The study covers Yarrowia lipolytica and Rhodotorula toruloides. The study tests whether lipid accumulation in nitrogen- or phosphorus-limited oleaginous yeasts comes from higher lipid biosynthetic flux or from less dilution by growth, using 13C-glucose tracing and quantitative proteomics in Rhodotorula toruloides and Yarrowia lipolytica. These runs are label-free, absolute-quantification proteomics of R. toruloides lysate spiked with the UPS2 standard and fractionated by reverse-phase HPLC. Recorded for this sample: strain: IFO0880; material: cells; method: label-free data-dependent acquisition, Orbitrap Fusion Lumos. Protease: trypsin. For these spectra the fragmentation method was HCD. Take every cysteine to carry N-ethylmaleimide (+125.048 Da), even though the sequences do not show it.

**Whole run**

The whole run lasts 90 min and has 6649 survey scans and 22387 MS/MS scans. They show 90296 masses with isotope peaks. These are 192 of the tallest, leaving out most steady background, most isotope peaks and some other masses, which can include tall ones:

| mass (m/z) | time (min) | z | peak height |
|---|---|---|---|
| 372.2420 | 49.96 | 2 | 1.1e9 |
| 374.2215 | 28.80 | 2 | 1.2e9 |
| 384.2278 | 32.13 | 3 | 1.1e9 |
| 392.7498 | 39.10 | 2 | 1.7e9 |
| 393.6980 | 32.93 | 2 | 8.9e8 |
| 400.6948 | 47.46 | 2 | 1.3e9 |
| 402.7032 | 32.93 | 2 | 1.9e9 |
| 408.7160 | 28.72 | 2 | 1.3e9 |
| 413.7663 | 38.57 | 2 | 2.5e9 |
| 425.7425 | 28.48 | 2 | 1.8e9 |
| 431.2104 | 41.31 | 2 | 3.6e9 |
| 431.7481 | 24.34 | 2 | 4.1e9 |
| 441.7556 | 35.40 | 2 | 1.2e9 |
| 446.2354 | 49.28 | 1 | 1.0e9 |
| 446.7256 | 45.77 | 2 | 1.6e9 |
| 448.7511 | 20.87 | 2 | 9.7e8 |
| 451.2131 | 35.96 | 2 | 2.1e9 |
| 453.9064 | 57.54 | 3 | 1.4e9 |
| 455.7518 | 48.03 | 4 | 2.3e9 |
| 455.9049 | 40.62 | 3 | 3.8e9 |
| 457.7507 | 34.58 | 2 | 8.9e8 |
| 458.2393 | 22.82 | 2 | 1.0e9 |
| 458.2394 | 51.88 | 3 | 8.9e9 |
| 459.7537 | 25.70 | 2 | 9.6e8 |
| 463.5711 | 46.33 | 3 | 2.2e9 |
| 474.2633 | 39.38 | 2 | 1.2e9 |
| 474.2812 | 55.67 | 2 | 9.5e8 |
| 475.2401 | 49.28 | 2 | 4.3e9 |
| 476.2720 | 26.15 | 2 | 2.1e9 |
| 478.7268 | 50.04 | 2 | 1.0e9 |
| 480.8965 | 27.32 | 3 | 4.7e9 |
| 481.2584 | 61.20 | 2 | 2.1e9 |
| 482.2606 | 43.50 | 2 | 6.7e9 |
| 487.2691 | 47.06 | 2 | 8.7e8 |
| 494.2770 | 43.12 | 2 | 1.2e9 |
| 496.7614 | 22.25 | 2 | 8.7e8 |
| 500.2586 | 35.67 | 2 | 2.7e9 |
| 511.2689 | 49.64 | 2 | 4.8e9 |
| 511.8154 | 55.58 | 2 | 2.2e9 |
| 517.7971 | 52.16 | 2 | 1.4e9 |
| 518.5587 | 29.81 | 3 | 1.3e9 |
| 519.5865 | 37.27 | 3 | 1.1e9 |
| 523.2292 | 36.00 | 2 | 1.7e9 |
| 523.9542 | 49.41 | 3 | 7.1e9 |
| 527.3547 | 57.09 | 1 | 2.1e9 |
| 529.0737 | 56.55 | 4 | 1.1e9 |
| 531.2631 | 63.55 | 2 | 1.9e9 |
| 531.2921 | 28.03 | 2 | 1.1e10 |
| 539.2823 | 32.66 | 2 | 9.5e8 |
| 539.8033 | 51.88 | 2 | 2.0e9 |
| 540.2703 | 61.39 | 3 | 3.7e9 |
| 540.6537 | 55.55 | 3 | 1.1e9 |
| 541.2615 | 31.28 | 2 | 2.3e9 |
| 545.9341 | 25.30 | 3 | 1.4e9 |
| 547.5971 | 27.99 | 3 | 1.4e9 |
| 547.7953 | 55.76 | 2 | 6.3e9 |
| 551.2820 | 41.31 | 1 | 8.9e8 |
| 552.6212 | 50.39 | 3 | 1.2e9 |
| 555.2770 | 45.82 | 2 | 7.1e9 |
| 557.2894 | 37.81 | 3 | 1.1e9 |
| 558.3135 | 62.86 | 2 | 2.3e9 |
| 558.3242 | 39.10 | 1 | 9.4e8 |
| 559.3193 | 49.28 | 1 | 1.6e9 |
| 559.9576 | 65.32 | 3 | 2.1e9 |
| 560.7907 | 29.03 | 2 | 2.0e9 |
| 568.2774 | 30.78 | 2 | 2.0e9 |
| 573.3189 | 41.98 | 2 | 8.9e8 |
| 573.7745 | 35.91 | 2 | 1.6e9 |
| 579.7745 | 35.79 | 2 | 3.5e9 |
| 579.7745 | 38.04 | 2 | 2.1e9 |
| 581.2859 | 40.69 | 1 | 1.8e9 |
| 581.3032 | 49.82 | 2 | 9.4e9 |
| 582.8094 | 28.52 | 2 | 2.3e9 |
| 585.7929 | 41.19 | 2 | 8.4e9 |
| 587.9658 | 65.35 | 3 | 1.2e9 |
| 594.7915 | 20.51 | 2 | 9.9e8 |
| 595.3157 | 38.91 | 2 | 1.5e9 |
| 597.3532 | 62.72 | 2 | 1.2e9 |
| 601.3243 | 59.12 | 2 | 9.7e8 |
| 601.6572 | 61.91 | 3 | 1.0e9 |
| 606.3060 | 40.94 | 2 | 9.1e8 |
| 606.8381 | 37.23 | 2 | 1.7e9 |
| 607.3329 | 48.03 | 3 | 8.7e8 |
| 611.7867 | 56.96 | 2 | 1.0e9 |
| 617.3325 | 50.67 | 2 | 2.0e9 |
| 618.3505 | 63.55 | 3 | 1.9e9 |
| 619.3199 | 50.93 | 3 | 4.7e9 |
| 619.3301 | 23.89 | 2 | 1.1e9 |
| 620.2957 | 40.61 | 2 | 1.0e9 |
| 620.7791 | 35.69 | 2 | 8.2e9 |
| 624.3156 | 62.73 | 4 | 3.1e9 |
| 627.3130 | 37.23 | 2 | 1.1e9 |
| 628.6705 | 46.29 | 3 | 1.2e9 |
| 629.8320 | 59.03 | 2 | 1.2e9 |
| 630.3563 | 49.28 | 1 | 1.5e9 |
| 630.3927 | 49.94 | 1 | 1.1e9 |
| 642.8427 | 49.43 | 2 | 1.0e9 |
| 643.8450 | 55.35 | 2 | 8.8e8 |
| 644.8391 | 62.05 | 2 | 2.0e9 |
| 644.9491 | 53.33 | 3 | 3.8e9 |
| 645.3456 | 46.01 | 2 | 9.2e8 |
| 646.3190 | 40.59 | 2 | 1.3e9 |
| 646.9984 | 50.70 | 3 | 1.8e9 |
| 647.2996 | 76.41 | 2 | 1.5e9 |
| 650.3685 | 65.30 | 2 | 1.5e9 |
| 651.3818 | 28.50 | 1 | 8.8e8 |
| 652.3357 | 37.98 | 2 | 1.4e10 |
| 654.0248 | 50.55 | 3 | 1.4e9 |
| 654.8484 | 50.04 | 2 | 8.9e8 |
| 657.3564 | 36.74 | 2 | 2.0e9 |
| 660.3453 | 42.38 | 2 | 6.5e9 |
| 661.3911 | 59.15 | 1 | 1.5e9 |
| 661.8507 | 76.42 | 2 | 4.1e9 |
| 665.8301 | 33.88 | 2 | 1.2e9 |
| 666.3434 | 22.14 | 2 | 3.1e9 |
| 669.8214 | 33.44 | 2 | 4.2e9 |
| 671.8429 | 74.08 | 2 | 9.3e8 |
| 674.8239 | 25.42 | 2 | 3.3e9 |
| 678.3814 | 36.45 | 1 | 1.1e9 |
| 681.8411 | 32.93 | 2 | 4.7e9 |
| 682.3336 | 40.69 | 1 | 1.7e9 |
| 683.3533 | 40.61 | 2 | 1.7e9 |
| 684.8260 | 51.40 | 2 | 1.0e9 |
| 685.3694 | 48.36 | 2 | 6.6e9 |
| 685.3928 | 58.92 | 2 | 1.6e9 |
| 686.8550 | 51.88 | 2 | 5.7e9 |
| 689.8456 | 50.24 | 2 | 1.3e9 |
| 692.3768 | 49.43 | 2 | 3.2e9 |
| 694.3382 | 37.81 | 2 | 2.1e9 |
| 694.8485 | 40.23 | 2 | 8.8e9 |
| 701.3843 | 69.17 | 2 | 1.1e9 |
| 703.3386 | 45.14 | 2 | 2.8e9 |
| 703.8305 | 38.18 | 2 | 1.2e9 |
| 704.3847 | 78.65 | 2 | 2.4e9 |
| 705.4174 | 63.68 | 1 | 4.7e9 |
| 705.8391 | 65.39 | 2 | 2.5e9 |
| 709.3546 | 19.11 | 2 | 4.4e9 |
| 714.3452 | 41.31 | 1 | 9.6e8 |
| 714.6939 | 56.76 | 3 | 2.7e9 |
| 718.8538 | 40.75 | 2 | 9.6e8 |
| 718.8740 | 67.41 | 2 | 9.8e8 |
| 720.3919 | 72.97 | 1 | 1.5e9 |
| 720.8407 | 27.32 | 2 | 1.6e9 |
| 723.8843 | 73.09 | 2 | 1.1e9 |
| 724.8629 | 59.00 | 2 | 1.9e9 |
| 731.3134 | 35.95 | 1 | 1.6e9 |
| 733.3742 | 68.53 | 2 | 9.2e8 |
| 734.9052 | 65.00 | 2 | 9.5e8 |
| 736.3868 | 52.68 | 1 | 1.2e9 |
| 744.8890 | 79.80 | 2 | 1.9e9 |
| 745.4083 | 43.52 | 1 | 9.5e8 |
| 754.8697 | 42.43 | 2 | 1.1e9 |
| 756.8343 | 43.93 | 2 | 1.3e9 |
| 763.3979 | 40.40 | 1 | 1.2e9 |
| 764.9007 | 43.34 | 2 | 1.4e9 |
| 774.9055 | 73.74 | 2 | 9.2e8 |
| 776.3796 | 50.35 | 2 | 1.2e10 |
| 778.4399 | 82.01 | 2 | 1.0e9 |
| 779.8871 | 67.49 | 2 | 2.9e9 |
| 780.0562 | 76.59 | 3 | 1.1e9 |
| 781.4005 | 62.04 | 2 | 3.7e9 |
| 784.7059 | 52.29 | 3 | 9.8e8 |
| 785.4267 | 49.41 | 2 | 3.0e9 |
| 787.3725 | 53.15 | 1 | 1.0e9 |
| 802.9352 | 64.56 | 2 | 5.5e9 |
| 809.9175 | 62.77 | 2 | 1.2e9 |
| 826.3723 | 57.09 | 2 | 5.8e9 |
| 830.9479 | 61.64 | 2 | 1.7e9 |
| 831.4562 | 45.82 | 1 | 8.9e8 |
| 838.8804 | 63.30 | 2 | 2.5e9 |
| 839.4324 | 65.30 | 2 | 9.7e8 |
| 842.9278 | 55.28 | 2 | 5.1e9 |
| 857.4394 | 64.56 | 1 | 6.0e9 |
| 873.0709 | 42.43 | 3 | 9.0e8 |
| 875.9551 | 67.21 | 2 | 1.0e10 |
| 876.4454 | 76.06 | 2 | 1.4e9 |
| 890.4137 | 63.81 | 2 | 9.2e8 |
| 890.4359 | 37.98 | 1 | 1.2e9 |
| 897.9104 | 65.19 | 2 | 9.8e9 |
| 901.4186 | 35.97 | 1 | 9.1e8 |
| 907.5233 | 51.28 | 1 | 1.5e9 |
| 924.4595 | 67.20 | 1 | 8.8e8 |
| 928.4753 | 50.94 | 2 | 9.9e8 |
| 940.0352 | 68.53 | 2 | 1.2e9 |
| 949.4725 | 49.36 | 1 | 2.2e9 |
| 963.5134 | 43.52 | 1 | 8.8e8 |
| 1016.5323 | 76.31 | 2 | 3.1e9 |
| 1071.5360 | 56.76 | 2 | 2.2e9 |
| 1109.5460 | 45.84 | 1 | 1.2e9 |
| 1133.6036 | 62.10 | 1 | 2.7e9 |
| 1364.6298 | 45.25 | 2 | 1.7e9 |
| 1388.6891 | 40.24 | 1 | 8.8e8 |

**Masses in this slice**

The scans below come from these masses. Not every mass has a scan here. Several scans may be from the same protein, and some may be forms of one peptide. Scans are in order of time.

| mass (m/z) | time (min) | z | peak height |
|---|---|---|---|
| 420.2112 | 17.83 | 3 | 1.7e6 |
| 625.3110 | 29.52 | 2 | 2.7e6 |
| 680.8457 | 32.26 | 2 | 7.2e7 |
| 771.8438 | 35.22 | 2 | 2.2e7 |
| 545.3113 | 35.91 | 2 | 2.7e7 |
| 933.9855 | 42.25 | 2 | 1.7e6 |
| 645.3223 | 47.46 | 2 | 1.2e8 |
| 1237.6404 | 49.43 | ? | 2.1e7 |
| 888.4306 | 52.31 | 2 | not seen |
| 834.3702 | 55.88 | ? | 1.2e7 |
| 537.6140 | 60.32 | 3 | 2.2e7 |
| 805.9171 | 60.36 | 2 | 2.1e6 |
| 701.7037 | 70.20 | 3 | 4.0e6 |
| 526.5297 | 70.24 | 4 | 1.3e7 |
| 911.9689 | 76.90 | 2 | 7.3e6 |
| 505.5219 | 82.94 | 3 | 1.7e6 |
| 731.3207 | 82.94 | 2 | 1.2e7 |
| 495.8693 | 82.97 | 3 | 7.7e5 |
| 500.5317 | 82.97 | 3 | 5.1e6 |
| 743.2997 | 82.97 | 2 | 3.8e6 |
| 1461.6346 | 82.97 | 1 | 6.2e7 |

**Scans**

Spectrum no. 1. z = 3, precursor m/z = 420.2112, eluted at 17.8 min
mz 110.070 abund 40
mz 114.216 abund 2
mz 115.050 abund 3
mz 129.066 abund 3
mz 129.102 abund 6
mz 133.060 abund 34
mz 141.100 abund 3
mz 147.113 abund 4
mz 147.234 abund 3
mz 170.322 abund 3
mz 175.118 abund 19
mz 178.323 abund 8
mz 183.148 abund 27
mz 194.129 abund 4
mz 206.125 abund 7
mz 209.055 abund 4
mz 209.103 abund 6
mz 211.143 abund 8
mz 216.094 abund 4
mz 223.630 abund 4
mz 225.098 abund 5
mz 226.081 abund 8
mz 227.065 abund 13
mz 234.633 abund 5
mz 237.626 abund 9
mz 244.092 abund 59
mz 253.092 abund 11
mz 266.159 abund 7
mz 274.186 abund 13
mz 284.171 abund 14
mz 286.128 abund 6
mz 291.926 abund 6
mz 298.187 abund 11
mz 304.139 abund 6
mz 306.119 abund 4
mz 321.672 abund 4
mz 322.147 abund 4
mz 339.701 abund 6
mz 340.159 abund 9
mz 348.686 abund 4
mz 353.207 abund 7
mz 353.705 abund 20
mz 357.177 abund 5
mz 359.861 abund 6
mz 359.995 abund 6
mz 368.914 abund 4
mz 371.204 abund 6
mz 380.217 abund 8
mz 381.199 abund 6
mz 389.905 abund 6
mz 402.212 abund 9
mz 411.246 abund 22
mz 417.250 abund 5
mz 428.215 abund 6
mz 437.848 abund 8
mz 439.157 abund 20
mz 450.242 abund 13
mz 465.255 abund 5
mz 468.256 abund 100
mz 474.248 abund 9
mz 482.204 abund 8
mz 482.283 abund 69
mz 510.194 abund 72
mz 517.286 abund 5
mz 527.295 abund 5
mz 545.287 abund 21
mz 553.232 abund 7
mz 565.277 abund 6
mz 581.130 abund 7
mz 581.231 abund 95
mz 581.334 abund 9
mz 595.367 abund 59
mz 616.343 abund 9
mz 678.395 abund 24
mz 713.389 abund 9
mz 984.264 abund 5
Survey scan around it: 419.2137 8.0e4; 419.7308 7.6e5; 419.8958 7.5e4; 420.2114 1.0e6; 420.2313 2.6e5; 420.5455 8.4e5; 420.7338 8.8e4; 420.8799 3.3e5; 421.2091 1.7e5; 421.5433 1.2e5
Proposed sequence: HDADAAPIPSHK (confidence 0.99)
From: BY PROTMAP: gi|472581523|gb|EMS19257.1| glycosyltransferase family 31 protein [Rhodosporidium toruloides NP11] gi|647397024|emb|CDR39791.1| RHTO0S04e09538g1_1 [Rhodosporidium toruloides] (FGENESH: predicted gene_1.388, A0A0K3C773)
Matched peaks:
imm. H 110.070
y1-H2O 129.102
y1 147.113
a2 225.098
y4++ 234.633
b2 253.092
y2-H2O 266.159
y2 284.171
b3-H2O 306.119
y6++ 339.701
y3 371.204
b4 439.157
y4-H2O 450.242
y4 468.256
b5 510.194
a6 553.232
b6 581.231
y6 678.395

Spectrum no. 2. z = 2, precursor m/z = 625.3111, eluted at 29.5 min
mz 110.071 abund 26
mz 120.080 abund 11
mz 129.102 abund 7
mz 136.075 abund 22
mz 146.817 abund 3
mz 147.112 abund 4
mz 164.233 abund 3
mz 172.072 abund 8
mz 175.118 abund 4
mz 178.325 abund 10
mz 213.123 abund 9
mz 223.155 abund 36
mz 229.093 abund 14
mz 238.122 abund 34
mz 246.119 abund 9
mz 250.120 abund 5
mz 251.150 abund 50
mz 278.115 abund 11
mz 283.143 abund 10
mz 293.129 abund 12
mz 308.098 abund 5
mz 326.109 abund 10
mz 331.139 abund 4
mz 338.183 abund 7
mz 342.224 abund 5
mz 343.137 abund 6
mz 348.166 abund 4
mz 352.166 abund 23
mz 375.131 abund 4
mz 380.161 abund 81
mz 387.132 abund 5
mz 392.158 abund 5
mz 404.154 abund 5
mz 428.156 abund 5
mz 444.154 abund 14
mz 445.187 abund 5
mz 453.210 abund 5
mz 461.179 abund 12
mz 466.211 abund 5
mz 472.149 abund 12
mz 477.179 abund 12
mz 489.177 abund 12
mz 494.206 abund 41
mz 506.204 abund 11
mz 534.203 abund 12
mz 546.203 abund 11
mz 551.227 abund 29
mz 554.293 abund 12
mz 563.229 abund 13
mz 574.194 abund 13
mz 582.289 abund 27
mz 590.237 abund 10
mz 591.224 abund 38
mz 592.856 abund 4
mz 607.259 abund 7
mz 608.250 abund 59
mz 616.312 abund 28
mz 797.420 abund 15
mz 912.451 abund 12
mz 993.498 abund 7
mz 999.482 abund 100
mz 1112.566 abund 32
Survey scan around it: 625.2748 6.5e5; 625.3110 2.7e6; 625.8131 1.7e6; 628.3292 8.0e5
Proposed sequence: HLSDGTTISYR (confidence 0.99)
From: Amine oxidase domain-containing protein (AAT19DRAFT_10370, A0A2T0A0I1)
Matched peaks:
imm. H 110.071
imm. Y 136.075
y1 175.118
a2 223.155
b2 251.150
b3 338.183
b4 453.210
prec-H2O++ 616.312
y7 797.420
b9 912.451
y9 999.482
y10 1112.566

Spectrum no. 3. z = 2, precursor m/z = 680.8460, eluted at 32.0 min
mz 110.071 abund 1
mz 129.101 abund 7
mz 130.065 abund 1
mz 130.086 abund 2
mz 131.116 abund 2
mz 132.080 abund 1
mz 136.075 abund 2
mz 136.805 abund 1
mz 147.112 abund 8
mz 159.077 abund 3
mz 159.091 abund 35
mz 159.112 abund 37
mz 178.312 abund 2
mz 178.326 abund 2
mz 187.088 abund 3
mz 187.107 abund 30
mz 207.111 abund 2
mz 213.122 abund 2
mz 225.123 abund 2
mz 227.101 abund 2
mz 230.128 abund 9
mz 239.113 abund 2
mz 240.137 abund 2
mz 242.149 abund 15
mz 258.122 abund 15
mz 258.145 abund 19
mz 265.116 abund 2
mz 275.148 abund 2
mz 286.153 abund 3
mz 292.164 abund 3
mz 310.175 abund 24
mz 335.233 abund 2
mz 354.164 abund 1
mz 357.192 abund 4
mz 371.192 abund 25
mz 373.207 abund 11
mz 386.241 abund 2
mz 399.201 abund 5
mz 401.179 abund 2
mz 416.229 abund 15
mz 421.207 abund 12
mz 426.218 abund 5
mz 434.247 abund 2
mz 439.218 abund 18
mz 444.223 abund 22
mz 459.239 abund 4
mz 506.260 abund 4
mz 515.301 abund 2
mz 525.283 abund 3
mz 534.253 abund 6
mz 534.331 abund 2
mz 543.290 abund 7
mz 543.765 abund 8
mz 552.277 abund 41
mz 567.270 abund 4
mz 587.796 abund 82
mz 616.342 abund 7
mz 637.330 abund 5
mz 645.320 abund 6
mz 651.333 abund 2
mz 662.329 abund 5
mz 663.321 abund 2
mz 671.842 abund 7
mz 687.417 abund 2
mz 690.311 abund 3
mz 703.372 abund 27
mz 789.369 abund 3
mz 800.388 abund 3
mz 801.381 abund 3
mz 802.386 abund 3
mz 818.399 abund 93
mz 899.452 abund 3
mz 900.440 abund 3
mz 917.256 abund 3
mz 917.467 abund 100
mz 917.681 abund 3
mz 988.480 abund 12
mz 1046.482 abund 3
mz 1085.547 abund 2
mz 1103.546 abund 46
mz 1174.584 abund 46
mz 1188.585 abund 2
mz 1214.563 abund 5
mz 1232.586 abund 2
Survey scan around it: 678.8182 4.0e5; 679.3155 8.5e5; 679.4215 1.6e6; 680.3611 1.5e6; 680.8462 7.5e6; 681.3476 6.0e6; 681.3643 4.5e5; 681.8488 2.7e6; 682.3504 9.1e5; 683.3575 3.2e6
Proposed sequence: unidentified

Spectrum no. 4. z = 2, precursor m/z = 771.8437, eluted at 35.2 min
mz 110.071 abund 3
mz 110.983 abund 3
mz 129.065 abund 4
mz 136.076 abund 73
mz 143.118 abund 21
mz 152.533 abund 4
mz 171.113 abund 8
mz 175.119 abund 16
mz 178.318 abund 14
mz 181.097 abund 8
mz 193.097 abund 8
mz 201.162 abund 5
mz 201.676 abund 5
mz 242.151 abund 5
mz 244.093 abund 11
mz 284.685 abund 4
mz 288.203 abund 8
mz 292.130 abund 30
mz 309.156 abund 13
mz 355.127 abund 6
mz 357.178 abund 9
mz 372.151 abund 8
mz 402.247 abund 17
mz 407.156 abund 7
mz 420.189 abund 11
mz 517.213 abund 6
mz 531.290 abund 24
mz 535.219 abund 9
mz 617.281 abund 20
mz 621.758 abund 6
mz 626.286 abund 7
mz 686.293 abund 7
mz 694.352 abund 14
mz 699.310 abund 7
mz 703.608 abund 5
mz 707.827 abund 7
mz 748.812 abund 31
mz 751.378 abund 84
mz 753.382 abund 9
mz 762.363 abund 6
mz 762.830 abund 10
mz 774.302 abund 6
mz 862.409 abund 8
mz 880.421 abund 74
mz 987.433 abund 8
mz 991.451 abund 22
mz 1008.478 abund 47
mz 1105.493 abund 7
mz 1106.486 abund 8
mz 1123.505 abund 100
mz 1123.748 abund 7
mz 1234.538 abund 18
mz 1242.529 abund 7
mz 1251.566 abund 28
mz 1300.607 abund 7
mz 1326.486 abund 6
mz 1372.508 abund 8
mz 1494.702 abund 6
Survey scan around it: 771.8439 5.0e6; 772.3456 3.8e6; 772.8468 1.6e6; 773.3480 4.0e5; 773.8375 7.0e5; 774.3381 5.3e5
Proposed sequence: AGYQDQEGYENLR (confidence 0.99)
From: Protein transport protein SEC23 (FGENESH: predicted gene_2.157, A0A0K3C8Z8)
Matched peaks:
b2 129.065
imm. Y 136.076
y1 175.119
internal QD 244.093
y2 288.203
b3 292.130
internal ENL 357.178
internal QDQ 372.151
y3 402.247
internal YQD 407.156
b4 420.189
b5-H2O 517.213
y4 531.290
b5 535.219
y10-H2O++ 617.281
y10++ 626.286
y5 694.352
y11-NH3++ 699.310
y11++ 707.827
y6 751.378
b7-H2O 774.302
y7-H2O 862.409
y7 880.421
y8-NH3 991.451
y8 1008.478
y9-H2O 1105.493
y9-NH3 1106.486
y9 1123.505
y10-NH3 1234.538
y10 1251.566

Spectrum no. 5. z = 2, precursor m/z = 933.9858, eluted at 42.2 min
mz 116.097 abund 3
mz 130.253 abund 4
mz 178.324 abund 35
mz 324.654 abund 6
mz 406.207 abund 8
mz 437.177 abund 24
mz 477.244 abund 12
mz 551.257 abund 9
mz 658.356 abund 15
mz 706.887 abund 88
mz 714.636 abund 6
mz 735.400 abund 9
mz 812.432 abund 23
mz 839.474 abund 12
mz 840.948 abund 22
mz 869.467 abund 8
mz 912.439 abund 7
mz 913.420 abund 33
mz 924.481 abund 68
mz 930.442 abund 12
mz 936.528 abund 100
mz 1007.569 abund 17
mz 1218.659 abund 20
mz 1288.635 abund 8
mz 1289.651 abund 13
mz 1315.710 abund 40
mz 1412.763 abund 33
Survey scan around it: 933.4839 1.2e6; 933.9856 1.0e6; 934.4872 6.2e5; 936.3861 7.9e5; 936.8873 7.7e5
Proposed sequence: QGGPGGPPPNAPPPALSGAAR selected as M+1 (confidence 0.99)
From: Protein transport protein SEC23 (FGENESH: predicted gene_2.157, A0A0K3C8Z8)
Matched peaks:
internal PPPN 406.207
b6-NH3 437.177
internal PPPNA 477.244
b7 551.257
y14++ 658.356
y15++ 706.887
y16++ 735.400
y18++ 812.432
y9 839.474
y19++ 840.948
b11-H2O 912.439
b11-NH3 913.420
prec-H2O++ 924.481
b11 930.442
y10 936.528
y11 1007.569
y13 1218.659
y14 1315.710
y15 1412.763

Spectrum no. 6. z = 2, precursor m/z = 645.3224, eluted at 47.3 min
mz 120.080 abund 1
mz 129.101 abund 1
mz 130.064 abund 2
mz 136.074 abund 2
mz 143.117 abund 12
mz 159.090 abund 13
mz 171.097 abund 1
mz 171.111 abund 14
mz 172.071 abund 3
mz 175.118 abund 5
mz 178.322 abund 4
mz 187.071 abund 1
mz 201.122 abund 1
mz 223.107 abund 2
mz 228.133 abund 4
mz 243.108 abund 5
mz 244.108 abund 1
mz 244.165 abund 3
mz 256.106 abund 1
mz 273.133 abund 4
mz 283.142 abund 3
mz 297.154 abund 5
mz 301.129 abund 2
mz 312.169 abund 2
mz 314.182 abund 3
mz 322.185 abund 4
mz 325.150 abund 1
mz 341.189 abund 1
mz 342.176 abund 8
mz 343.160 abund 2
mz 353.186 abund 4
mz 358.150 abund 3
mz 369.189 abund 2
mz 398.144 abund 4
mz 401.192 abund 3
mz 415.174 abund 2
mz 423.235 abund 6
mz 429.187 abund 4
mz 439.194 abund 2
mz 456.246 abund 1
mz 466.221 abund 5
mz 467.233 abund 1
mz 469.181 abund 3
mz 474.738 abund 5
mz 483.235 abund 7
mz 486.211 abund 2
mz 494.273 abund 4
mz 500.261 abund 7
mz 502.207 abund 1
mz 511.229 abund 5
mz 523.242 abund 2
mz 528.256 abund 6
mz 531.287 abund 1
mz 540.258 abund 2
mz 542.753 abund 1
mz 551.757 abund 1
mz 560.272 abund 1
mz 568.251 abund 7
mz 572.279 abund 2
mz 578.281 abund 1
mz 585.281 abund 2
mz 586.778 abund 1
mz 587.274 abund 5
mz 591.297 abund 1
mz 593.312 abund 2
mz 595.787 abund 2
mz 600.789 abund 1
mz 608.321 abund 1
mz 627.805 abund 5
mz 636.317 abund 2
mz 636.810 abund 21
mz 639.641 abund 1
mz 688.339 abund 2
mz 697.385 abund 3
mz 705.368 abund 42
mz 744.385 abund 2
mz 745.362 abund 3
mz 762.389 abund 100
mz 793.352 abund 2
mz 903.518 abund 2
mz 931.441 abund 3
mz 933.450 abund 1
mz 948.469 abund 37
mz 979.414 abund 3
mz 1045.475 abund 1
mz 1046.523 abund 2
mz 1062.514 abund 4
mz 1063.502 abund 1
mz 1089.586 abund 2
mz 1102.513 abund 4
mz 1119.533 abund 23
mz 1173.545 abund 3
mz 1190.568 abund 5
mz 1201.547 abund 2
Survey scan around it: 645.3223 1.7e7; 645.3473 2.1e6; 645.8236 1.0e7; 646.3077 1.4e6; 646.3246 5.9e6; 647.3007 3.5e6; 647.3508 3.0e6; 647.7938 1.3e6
Proposed sequence: VAGNWGPNATFR (confidence 0.99)
From: Amine oxidase domain-containing protein (AAT19DRAFT_10370, A0A2T0A0I1)
Matched peaks:
imm. F 120.080
a2 143.117
imm. W 159.090
b2 171.111
internal GN 172.071
y1 175.118
b3 228.133
internal AGN 243.108
internal WG 244.108
internal NW-CO 273.133
internal PNA 283.142
internal NW 301.129
a4 314.182
y2 322.185
b4-NH3 325.150
b4 342.176
y6++ 353.186
internal GNW 358.150
internal GNWG 415.174
y3 423.235
internal AGNW 429.187
y8-NH3++ 466.221
y8++ 474.738
y4 494.273
a5 500.261
b5-NH3 511.229
y9-NH3++ 523.242
b5 528.256
y10-NH3++ 551.757
y10++ 560.272
b6-NH3 568.251
b6 585.281
y11-H2O++ 586.778
y11-NH3++ 587.274
y5-NH3 591.297
y11++ 595.787
y5 608.321
prec-H2O++ 636.317
prec-NH3++ 636.810
y6-NH3 688.339
y6 705.368
y7-H2O 744.385
y7-NH3 745.362
y7 762.389
y8-NH3 931.441
y8 948.469
y9-NH3 1045.475
y9 1062.514
y10-NH3 1102.513
y10 1119.533
y11-NH3 1173.545
y11 1190.568
Likely co-fragmented peptide: DINIHPNELPK (2+, m/z 645.35): y2 244.165, b3 343.160, b4 456.246, y6 697.385, b9 1046.523

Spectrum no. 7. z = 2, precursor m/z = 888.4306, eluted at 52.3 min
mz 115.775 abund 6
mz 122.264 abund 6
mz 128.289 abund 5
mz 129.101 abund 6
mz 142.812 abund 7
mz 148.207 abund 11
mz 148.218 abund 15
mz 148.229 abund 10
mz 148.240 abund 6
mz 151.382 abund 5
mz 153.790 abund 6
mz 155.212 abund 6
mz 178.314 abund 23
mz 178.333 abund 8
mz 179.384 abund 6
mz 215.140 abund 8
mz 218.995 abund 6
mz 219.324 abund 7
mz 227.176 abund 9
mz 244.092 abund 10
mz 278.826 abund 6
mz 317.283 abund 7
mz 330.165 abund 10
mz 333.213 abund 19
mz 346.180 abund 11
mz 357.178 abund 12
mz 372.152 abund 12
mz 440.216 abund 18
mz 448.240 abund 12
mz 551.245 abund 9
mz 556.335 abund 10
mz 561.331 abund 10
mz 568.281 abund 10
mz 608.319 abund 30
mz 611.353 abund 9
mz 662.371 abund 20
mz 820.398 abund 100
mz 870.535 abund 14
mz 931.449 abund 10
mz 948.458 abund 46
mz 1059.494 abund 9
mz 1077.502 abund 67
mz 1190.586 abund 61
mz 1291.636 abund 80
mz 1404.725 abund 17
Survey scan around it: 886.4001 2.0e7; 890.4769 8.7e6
Proposed sequence: GANELTLEQPDYVNGR (confidence 0.99)
From: Amine oxidase domain-containing protein (AAT19DRAFT_10370, A0A2T0A0I1)
Matched peaks:
internal LT 215.140
internal NE 244.092
internal NEL 357.178
b4 372.152
b6-H2O 568.281
y5 608.319
y7 820.398
y8 948.458
y9-H2O 1059.494
y9 1077.502
y10 1190.586
y11 1291.636
y12 1404.725

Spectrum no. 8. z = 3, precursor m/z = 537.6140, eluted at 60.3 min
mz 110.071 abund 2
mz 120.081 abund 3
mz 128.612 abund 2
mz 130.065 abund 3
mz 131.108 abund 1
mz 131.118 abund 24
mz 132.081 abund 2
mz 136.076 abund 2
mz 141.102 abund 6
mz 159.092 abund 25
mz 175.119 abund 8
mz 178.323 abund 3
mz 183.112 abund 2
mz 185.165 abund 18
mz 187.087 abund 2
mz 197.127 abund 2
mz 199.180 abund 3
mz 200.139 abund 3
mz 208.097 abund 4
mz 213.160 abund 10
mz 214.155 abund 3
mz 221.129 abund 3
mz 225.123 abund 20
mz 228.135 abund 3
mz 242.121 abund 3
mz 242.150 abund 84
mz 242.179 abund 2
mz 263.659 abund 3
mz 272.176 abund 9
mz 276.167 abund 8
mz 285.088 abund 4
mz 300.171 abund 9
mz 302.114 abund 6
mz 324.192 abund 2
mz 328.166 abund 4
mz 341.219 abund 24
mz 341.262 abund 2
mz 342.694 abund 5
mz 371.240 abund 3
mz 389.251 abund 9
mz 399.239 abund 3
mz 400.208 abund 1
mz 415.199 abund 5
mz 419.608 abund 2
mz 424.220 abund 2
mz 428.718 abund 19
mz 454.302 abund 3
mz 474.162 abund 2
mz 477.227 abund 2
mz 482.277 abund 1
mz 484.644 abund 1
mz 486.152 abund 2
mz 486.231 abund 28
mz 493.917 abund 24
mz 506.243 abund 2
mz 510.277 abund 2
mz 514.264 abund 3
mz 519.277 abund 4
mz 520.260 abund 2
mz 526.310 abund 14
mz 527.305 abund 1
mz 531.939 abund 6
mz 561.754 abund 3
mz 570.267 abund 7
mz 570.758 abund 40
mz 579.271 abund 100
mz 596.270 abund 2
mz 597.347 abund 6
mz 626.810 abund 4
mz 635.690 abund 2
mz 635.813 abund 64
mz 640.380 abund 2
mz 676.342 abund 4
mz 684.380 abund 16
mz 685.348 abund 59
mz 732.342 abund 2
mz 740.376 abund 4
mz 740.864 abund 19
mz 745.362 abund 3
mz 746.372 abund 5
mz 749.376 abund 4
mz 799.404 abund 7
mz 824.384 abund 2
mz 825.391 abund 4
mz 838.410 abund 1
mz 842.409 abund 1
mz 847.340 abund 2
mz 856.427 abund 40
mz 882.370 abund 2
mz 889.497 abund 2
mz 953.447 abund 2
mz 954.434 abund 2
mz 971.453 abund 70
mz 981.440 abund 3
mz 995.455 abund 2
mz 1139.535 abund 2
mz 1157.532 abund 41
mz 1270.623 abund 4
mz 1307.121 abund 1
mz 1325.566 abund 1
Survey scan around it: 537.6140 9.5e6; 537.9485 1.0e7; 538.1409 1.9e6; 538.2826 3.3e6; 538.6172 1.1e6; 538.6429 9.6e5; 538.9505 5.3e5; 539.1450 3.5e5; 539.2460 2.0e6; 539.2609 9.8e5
Proposed sequence: LQVLWDGDSAHLTR (confidence 0.99)
From: BY PROTMAP: gi|472581523|gb|EMS19257.1| glycosyltransferase family 31 protein [Rhodosporidium toruloides NP11] gi|647397024|emb|CDR39791.1| RHTO0S04e09538g1_1 [Rhodosporidium toruloides] (FGENESH: predicted gene_1.388, A0A0K3C773)
Matched peaks:
imm. H 110.071
imm. W 159.092
y1 175.119
internal VL-CO 185.165
internal QV-CO 200.139
internal VL 213.160
a2 214.155
b2-NH3 225.123
internal QV 228.135
b2 242.150
y4++ 263.659
internal LW-CO 272.176
y2 276.167
internal LW 300.171
internal WD 302.114
b3-NH3 324.192
b3 341.219
y6++ 342.694
y3-H2O 371.240
y3 389.251
internal VLW 399.239
y7++ 400.208
internal LWD 415.199
y8++ 428.718
b4 454.302
internal WDGD 474.162
y9-H2O++ 477.227
y9++ 486.231
internal VLWD 514.264
y4 526.310
prec-NH3+++ 531.939
y10-H2O++ 570.267
y10-NH3++ 570.758
y10++ 579.271
y5 597.347
y11-H2O++ 626.810
y11++ 635.813
b5 640.380
y12-H2O++ 676.342
y6 684.380
y12++ 685.348
y13-H2O++ 740.376
y13-NH3++ 740.864
y13++ 749.376
y7 799.404
y8-H2O 838.410
y8 856.427
y9-H2O 953.447
y9-NH3 954.434
y9 971.453
y10 1157.532
y11 1270.623

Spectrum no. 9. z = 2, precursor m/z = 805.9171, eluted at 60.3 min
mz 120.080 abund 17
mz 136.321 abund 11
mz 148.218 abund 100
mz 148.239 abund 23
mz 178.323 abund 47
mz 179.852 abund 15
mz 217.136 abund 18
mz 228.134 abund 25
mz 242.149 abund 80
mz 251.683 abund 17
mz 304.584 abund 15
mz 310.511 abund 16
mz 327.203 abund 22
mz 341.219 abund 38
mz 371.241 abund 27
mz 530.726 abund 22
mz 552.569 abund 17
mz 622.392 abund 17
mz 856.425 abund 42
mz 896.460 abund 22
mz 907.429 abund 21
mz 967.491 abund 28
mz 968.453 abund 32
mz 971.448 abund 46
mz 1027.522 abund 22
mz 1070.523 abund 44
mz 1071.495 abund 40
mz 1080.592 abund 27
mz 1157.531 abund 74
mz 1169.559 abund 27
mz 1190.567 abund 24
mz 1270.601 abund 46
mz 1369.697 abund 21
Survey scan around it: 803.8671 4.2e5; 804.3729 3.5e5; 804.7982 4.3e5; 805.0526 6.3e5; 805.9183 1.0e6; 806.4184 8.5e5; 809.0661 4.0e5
Same neutral mass as scan 8, in a different charge state and at about the same time. Recurring here: scan 8's b2, b3, y8, y9, y10 and y11.
Proposed sequence: LQVLWDGDSAHLTR (confidence 0.90)
From: BY PROTMAP: gi|472581523|gb|EMS19257.1| glycosyltransferase family 31 protein [Rhodosporidium toruloides NP11] gi|647397024|emb|CDR39791.1| RHTO0S04e09538g1_1 [Rhodosporidium toruloides] (FGENESH: predicted gene_1.388, A0A0K3C773)
Matched peaks:
b2 242.149
b3 341.219
y3-H2O 371.241
y8 856.425
y9 971.448
y10 1157.531
y11 1270.601
y12 1369.697

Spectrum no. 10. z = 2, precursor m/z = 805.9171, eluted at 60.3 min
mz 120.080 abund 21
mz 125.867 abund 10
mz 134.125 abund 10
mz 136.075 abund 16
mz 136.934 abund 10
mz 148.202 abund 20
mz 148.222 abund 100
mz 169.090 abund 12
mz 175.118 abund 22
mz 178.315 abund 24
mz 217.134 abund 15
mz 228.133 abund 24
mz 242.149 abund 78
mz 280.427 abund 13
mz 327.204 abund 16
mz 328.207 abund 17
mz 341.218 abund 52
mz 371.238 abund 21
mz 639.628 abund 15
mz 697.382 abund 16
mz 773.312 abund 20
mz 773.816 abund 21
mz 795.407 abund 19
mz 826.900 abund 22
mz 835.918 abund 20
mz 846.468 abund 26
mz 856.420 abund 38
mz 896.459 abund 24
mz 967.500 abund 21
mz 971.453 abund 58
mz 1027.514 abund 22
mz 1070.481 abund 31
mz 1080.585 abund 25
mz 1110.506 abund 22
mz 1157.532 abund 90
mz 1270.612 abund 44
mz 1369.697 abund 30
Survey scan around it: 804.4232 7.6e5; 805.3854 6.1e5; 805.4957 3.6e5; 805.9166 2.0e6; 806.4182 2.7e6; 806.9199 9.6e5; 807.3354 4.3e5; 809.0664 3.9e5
Same precursor as scan 9 and at about the same time. Shared peaks include scan 9's b2, b3, y8, y9, y10, y11 and y12.
Proposed sequence: LQVLWDGDSAHLTR (confidence 0.90)
From: BY PROTMAP: gi|472581523|gb|EMS19257.1| glycosyltransferase family 31 protein [Rhodosporidium toruloides NP11] gi|647397024|emb|CDR39791.1| RHTO0S04e09538g1_1 [Rhodosporidium toruloides] (FGENESH: predicted gene_1.388, A0A0K3C773)
Matched peaks:
y1 175.118
internal QV 228.133
b2 242.149
b3 341.218
y3-H2O 371.238
b7-NH3 795.407
y8 856.420
y9 971.453
y10 1157.532
y11 1270.612
y12 1369.697

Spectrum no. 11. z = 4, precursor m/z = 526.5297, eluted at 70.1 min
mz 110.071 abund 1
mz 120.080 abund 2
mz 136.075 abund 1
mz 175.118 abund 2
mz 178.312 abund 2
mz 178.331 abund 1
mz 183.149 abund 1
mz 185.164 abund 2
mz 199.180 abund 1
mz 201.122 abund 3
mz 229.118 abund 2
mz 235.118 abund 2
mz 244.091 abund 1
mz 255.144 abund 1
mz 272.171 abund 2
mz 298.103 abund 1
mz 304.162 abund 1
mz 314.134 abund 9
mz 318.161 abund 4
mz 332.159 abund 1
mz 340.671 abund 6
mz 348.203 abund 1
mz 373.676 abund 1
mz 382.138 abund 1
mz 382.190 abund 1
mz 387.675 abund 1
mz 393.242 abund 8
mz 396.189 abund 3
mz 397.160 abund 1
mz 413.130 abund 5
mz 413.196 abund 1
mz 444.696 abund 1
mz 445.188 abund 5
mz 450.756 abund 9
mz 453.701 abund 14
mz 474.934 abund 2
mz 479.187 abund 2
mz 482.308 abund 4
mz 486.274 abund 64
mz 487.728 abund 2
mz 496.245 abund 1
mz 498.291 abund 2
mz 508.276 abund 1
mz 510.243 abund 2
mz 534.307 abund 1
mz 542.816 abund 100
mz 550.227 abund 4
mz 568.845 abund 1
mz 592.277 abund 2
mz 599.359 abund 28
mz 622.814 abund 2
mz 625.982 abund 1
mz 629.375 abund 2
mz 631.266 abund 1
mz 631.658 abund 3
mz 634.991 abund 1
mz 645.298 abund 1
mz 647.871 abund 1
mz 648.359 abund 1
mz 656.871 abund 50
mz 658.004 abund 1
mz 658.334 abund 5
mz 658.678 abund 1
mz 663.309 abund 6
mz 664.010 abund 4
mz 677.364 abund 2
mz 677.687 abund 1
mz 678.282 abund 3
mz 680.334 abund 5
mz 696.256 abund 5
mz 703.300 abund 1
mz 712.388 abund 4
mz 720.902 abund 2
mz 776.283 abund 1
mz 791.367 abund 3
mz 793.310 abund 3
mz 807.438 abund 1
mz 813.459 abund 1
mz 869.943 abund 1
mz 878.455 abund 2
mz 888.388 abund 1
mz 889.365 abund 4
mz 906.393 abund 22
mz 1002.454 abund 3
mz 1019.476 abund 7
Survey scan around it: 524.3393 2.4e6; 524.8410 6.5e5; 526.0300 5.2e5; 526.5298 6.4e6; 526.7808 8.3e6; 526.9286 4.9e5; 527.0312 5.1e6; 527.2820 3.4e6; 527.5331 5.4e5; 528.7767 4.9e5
Proposed sequence: LPHEDAQDLLADRFPLPR (confidence 0.99)
From: Protein transport protein SEC23 (FGENESH: predicted gene_2.157, A0A0K3C8Z8)
Matched peaks:
imm. H 110.071
imm. F 120.080
y1 175.118
a2 183.149
internal DL-CO 201.122
internal DL 229.118
internal PH 235.118
internal QD 244.091
y2-NH3 255.144
y2 272.171
b6++ 332.159
b3 348.203
internal HED 382.138
b7-NH3++ 387.675
y6++ 393.242
b7++ 396.189
b8-H2O++ 444.696
b8-NH3++ 445.188
y7++ 450.756
b8++ 453.701
internal PHED 479.187
y4 482.308
y8++ 486.274
b9++ 510.243
y9-NH3++ 534.307
y9++ 542.816
internal PHEDA 550.227
b5 592.277
y10++ 599.359
y5 629.375
y16+++ 631.658
b6-H2O 645.298
y11-H2O++ 647.871
y11-NH3++ 648.359
y11++ 656.871
b6 663.309
y17+++ 664.010
internal PHEDAQ 678.282
y12-NH3++ 712.388
y12++ 720.902
b7 791.367
y15-NH3++ 869.943
y15++ 878.455
b8-H2O 888.388
b8-NH3 889.365
b8 906.393
b9-NH3 1002.454
b9 1019.476

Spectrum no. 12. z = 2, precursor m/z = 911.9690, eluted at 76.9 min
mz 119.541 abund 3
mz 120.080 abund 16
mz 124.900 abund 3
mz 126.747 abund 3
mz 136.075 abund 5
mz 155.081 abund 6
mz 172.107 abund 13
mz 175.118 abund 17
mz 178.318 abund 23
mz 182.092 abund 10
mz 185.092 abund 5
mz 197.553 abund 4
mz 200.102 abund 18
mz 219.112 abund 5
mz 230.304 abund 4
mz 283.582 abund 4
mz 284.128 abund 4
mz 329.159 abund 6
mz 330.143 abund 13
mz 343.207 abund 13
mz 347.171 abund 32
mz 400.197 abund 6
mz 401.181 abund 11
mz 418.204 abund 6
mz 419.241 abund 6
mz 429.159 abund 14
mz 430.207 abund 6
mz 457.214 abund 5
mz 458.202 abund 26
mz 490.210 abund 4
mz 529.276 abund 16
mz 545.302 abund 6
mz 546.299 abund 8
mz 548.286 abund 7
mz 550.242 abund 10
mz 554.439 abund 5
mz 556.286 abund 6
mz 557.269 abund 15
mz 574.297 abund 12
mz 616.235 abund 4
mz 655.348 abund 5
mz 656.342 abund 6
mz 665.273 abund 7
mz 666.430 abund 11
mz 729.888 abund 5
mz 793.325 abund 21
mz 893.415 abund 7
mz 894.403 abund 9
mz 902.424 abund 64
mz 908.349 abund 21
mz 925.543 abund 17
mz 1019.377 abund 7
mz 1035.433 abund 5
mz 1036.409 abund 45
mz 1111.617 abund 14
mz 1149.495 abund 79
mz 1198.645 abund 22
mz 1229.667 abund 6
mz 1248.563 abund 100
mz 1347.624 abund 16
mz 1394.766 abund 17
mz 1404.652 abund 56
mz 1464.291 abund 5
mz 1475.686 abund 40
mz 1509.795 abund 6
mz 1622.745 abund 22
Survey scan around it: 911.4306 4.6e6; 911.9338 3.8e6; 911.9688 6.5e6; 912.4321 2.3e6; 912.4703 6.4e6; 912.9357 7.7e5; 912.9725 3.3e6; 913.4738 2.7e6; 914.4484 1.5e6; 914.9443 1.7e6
Proposed sequence: SPEDPVSWSATPLLPAR (confidence 0.90)
From: BY PROTMAP: gi|472581523|gb|EMS19257.1| glycosyltransferase family 31 protein [Rhodosporidium toruloides NP11] gi|647397024|emb|CDR39791.1| RHTO0S04e09538g1_1 [Rhodosporidium toruloides] (FGENESH: predicted gene_1.388, A0A0K3C773)
Matched peaks:
y1 175.118
b2 185.092
y3 343.207
b4 429.159
y6 666.430
y9 925.543
y10 1111.617
y11 1198.645
y13 1394.766
y14 1509.795

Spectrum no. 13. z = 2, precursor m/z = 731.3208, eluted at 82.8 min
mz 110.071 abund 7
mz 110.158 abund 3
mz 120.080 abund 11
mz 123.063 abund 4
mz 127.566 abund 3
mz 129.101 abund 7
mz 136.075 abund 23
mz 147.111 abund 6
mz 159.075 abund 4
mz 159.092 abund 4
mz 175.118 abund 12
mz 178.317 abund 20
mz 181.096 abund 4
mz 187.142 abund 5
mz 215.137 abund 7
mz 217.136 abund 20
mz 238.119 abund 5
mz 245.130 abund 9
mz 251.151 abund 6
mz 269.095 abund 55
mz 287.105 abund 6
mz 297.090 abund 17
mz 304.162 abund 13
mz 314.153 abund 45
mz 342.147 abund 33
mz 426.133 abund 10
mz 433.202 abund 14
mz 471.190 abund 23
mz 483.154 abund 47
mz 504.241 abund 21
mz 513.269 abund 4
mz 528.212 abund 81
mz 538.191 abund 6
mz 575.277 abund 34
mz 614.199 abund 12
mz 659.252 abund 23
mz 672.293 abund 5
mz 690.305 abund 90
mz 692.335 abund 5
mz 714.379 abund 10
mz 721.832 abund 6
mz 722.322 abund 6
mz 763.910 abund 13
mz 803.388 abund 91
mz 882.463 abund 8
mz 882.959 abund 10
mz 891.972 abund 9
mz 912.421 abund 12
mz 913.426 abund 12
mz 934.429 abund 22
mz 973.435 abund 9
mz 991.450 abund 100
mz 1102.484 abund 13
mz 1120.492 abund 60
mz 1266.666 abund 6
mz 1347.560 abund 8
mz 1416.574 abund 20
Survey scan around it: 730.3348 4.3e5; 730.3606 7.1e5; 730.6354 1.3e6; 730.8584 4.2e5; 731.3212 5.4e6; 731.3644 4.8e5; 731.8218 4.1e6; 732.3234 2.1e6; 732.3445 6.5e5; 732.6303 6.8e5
Proposed sequence: CIEGMIDAAEER (confidence 0.99)
From: Amine oxidase domain-containing protein (AAT19DRAFT_10370, A0A2T0A0I1)
Matched peaks:
y1 175.118
internal MI-CO 217.136
internal MI 245.130
y2 304.162
a2 314.153
b2 342.147
y3 433.202
b3 471.190
y4 504.241
b4 528.212
y5 575.277
b5 659.252
y6-H2O 672.293
y6 690.305
prec-H2O++ 722.322
y7 803.388
y8 934.429
y9-H2O 973.435
y9 991.450
y10-H2O 1102.484
y10 1120.492

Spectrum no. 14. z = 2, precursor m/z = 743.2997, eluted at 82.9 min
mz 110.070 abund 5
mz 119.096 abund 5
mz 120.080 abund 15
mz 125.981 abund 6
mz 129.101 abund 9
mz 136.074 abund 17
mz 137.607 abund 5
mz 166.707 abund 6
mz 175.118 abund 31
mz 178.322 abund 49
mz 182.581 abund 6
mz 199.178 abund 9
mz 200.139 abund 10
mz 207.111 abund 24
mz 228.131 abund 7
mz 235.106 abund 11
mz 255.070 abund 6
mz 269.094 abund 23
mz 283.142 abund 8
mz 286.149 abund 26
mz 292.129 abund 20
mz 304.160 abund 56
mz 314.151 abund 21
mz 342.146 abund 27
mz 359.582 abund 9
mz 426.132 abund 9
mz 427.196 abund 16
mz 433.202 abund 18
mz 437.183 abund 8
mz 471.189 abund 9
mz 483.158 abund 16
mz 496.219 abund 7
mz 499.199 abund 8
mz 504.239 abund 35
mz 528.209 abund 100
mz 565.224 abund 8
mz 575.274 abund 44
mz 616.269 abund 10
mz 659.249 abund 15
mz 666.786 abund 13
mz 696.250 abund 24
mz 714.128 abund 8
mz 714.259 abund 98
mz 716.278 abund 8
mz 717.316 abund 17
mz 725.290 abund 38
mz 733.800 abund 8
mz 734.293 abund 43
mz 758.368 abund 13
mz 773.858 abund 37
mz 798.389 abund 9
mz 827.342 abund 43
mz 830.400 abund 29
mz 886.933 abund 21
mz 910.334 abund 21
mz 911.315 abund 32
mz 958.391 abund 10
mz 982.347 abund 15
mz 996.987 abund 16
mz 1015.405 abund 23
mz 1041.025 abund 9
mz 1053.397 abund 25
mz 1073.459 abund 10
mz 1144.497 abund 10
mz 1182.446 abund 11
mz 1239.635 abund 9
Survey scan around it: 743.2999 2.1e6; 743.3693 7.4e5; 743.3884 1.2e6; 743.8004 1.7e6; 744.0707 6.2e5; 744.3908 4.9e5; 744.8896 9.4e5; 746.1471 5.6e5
Compared with scan 13, the neutral mass is about 23.96 Da heavier. The peaks in common include scan 13's b3, b4, b5, y1, y2, y3, y4 and y5. Moved by the same mass: that scan's y6 to 714.259, y7 to 827.342, y8 to 958.391, y9 to 1015.405.
Proposed sequence: CIEGMIDAAEER plus an aluminium ion in place of three protons (+23.958 Da), site not determined (confidence 0.90)
From: Amine oxidase domain-containing protein (AAT19DRAFT_10370, A0A2T0A0I1)
Matched peaks:
y1 175.118
y2-H2O 286.149
y2 304.160
a2 314.151
b2 342.146
y3 433.202
b3 471.189
y9-H2O++ 499.199
y4 504.239
b4 528.209
y5 575.274
b5 659.249
y6-H2O 696.250
y6 714.259
prec-H2O++ 734.293
y7 827.342
b7 911.315
y8 958.391
b8 982.347
y9 1015.405
b9 1053.397

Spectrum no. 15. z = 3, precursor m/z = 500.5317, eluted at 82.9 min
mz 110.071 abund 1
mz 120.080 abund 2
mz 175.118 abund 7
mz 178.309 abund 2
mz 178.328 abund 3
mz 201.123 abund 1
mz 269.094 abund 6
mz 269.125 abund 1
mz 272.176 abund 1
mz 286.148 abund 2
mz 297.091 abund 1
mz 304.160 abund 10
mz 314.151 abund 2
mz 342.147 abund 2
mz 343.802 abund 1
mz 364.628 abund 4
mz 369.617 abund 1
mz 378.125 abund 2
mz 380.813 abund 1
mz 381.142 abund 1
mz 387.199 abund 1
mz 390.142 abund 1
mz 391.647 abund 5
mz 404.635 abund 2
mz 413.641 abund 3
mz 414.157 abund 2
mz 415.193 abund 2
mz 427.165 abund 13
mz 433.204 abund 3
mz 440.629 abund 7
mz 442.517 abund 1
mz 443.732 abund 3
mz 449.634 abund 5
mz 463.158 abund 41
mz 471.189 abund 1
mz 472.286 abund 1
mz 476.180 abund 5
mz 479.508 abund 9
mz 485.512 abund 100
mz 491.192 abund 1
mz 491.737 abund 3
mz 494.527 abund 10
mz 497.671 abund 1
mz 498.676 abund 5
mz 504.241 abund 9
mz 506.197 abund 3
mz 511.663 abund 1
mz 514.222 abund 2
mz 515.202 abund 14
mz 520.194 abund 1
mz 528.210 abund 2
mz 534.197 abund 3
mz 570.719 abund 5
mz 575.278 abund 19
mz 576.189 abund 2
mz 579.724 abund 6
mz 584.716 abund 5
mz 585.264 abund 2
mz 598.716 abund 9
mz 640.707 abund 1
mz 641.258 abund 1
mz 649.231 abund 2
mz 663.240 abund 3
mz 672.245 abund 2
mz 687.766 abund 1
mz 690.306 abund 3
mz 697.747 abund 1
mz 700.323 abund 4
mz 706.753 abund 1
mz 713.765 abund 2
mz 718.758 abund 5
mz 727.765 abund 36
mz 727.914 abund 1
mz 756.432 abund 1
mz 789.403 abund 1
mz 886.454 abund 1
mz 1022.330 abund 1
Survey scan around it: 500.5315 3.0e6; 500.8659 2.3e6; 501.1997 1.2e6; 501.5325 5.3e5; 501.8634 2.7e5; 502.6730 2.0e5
Against scan 13, the neutral mass is about 37.95 Da heavier. Shared peaks include that scan's b2, b3, b4, y1, y2, y3, y4 and y5.
Proposed sequence: CIEGMIDAAEER + a calcium ion in place of two protons (+37.947 Da) (site open) (confidence 0.90)
From: Amine oxidase domain-containing protein (AAT19DRAFT_10370, A0A2T0A0I1)
Matched peaks:
y1 175.118
y2-H2O 286.148
y2 304.160
a2 314.151
b2 342.147
y9+++ 343.802
y6++ 364.628
y3-H2O 415.193
y3 433.204
b3 471.189
prec-H2O+++ 494.527
y4 504.241
y9-H2O++ 506.197
y9++ 515.202
b4 528.210
y10-H2O++ 570.719
y5 575.278
y10++ 579.724

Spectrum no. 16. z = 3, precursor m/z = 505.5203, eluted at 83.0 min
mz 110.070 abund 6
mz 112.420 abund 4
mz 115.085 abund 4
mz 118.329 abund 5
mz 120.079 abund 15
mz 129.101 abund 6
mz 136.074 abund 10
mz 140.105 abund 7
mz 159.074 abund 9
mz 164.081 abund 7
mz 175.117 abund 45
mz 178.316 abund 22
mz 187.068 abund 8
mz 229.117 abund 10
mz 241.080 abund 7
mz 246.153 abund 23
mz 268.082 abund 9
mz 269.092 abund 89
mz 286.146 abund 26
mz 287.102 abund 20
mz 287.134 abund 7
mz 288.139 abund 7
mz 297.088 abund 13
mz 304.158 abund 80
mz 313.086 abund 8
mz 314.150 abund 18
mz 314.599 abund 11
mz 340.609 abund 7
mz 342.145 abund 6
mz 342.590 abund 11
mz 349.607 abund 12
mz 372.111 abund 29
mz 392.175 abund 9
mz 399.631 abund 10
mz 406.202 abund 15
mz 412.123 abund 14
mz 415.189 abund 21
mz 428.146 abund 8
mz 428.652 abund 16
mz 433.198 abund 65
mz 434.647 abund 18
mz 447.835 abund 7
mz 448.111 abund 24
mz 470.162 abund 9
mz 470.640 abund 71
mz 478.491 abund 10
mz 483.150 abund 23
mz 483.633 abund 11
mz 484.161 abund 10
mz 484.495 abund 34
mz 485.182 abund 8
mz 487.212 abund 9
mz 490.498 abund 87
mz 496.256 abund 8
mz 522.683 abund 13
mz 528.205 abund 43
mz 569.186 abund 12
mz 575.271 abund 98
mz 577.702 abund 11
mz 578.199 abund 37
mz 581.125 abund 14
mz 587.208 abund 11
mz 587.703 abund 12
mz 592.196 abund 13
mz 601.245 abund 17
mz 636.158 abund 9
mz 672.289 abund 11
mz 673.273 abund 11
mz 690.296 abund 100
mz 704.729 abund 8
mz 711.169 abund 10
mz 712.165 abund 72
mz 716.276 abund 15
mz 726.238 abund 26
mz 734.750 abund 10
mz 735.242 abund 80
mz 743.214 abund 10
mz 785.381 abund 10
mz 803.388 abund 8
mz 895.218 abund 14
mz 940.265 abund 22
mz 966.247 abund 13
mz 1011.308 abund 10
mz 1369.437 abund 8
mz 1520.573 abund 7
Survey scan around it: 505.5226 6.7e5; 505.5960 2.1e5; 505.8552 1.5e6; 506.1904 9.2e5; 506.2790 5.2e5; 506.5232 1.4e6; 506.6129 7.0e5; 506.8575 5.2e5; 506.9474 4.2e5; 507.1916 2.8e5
Compared with scan 13, the neutral mass is about 52.91 Da heavier. Shared peaks include that scan's b2, b4, y1, y2, y3 and y5. Shifted by that mass: scan 13's y6 to 743.214.
Proposed sequence: CIEGMIDAAEER plus an iron(III) ion in place of three protons (+52.911 Da), site not determined (confidence 0.90)
From: Amine oxidase domain-containing protein (AAT19DRAFT_10370, A0A2T0A0I1)
Matched peaks:
y1 175.117
y2-H2O 286.146
y2-NH3 287.134
y5++ 288.139
y2 304.158
a2 314.150
b2 342.145
y6++ 372.111
y3-H2O 415.189
y7++ 428.652
y3 433.198
y4-NH3 487.212
y9++ 522.683
b4 528.205
y5 575.271
y10-H2O++ 578.199
y10++ 587.208
y6 743.214
b7 940.265
b8 1011.308

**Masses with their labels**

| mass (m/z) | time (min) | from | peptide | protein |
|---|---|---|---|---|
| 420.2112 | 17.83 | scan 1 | HDADAAPIPSHK | BY PROTMAP: gi|472581523|gb|EMS19257.1| glycosyltransferase family 31 protein [Rhodosporidium toruloides NP11] gi|647397024|emb|CDR39791.1| RHTO0S04e09538g1_1 [Rhodosporidium toruloides] (A0A0K3C773) |
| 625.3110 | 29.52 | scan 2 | HLSDGTTISYR | Amine oxidase domain-containing protein (A0A2T0A0I1) |
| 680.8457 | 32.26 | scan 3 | not assigned | - |
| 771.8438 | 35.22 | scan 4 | AGYQDQEGYENLR | Protein transport protein SEC23 (A0A0K3C8Z8) |
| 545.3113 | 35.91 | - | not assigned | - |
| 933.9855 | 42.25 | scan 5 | QGGPGGPPPNAPPPALSGAAR selected as M+1 | Protein transport protein SEC23 (A0A0K3C8Z8) |
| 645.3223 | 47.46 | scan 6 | VAGNWGPNATFR | Amine oxidase domain-containing protein (A0A2T0A0I1) |
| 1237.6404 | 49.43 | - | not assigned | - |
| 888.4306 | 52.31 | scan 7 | GANELTLEQPDYVNGR | Amine oxidase domain-containing protein (A0A2T0A0I1) |
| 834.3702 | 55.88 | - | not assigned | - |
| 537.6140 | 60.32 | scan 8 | LQVLWDGDSAHLTR | BY PROTMAP: gi|472581523|gb|EMS19257.1| glycosyltransferase family 31 protein [Rhodosporidium toruloides NP11] gi|647397024|emb|CDR39791.1| RHTO0S04e09538g1_1 [Rhodosporidium toruloides] (A0A0K3C773) |
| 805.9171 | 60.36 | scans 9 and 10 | LQVLWDGDSAHLTR | BY PROTMAP: gi|472581523|gb|EMS19257.1| glycosyltransferase family 31 protein [Rhodosporidium toruloides NP11] gi|647397024|emb|CDR39791.1| RHTO0S04e09538g1_1 [Rhodosporidium toruloides] (A0A0K3C773) |
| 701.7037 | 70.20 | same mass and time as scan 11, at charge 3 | LPHEDAQDLLADRFPLPR | Protein transport protein SEC23 (A0A0K3C8Z8) |
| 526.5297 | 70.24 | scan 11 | LPHEDAQDLLADRFPLPR | Protein transport protein SEC23 (A0A0K3C8Z8) |
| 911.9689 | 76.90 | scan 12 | SPEDPVSWSATPLLPAR | BY PROTMAP: gi|472581523|gb|EMS19257.1| glycosyltransferase family 31 protein [Rhodosporidium toruloides NP11] gi|647397024|emb|CDR39791.1| RHTO0S04e09538g1_1 [Rhodosporidium toruloides] (A0A0K3C773) |
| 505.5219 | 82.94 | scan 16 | CIEGMIDAAEER with an iron(III) ion in place of three protons (+52.911 Da); the site is not settled | Amine oxidase domain-containing protein (A0A2T0A0I1) |
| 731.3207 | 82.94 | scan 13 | CIEGMIDAAEER | Amine oxidase domain-containing protein (A0A2T0A0I1) |
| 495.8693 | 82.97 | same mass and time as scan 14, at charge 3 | CIEGMIDAAEER and an aluminium ion in place of three protons (+23.958 Da), position not fixed by the fragments | Amine oxidase domain-containing protein (A0A2T0A0I1) |
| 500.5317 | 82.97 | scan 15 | CIEGMIDAAEER with a calcium ion in place of two protons (+37.947 Da) (unlocalised) | Amine oxidase domain-containing protein (A0A2T0A0I1) |
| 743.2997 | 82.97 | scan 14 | CIEGMIDAAEER + an aluminium ion in place of three protons (+23.958 Da) (site open) | Amine oxidase domain-containing protein (A0A2T0A0I1) |
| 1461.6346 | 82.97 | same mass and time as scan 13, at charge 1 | CIEGMIDAAEER | Amine oxidase domain-containing protein (A0A2T0A0I1) |

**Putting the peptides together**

- Scans 1, 8, 9, 10 and 12: 3 peptides of BY PROTMAP: gi|472581523|gb|EMS19257.1| glycosyltransferase family 31 protein [Rhodosporidium toruloides NP11] gi|647397024|emb|CDR39791.1| RHTO0S04e09538g1_1 [Rhodosporidium toruloides] (FGENESH: predicted gene_1.388, A0A0K3C773). These scans cover residues 110-126, 155-166 and 557-570 of its 578 residues.
- Scans 2, 6, 7, 13, 14, 15 and 16: 4 peptides of Amine oxidase domain-containing protein (AAT19DRAFT_10370, A0A2T0A0I1). These scans cover residues 123-134, 202-213, 253-263 and 480-495 of its 502 residues.
- Scans 4, 5 and 11: 3 peptides of Protein transport protein SEC23 (FGENESH: predicted gene_2.157, A0A0K3C8Z8). These scans cover residues 212-232, 672-684 and 689-706 of its 768 residues.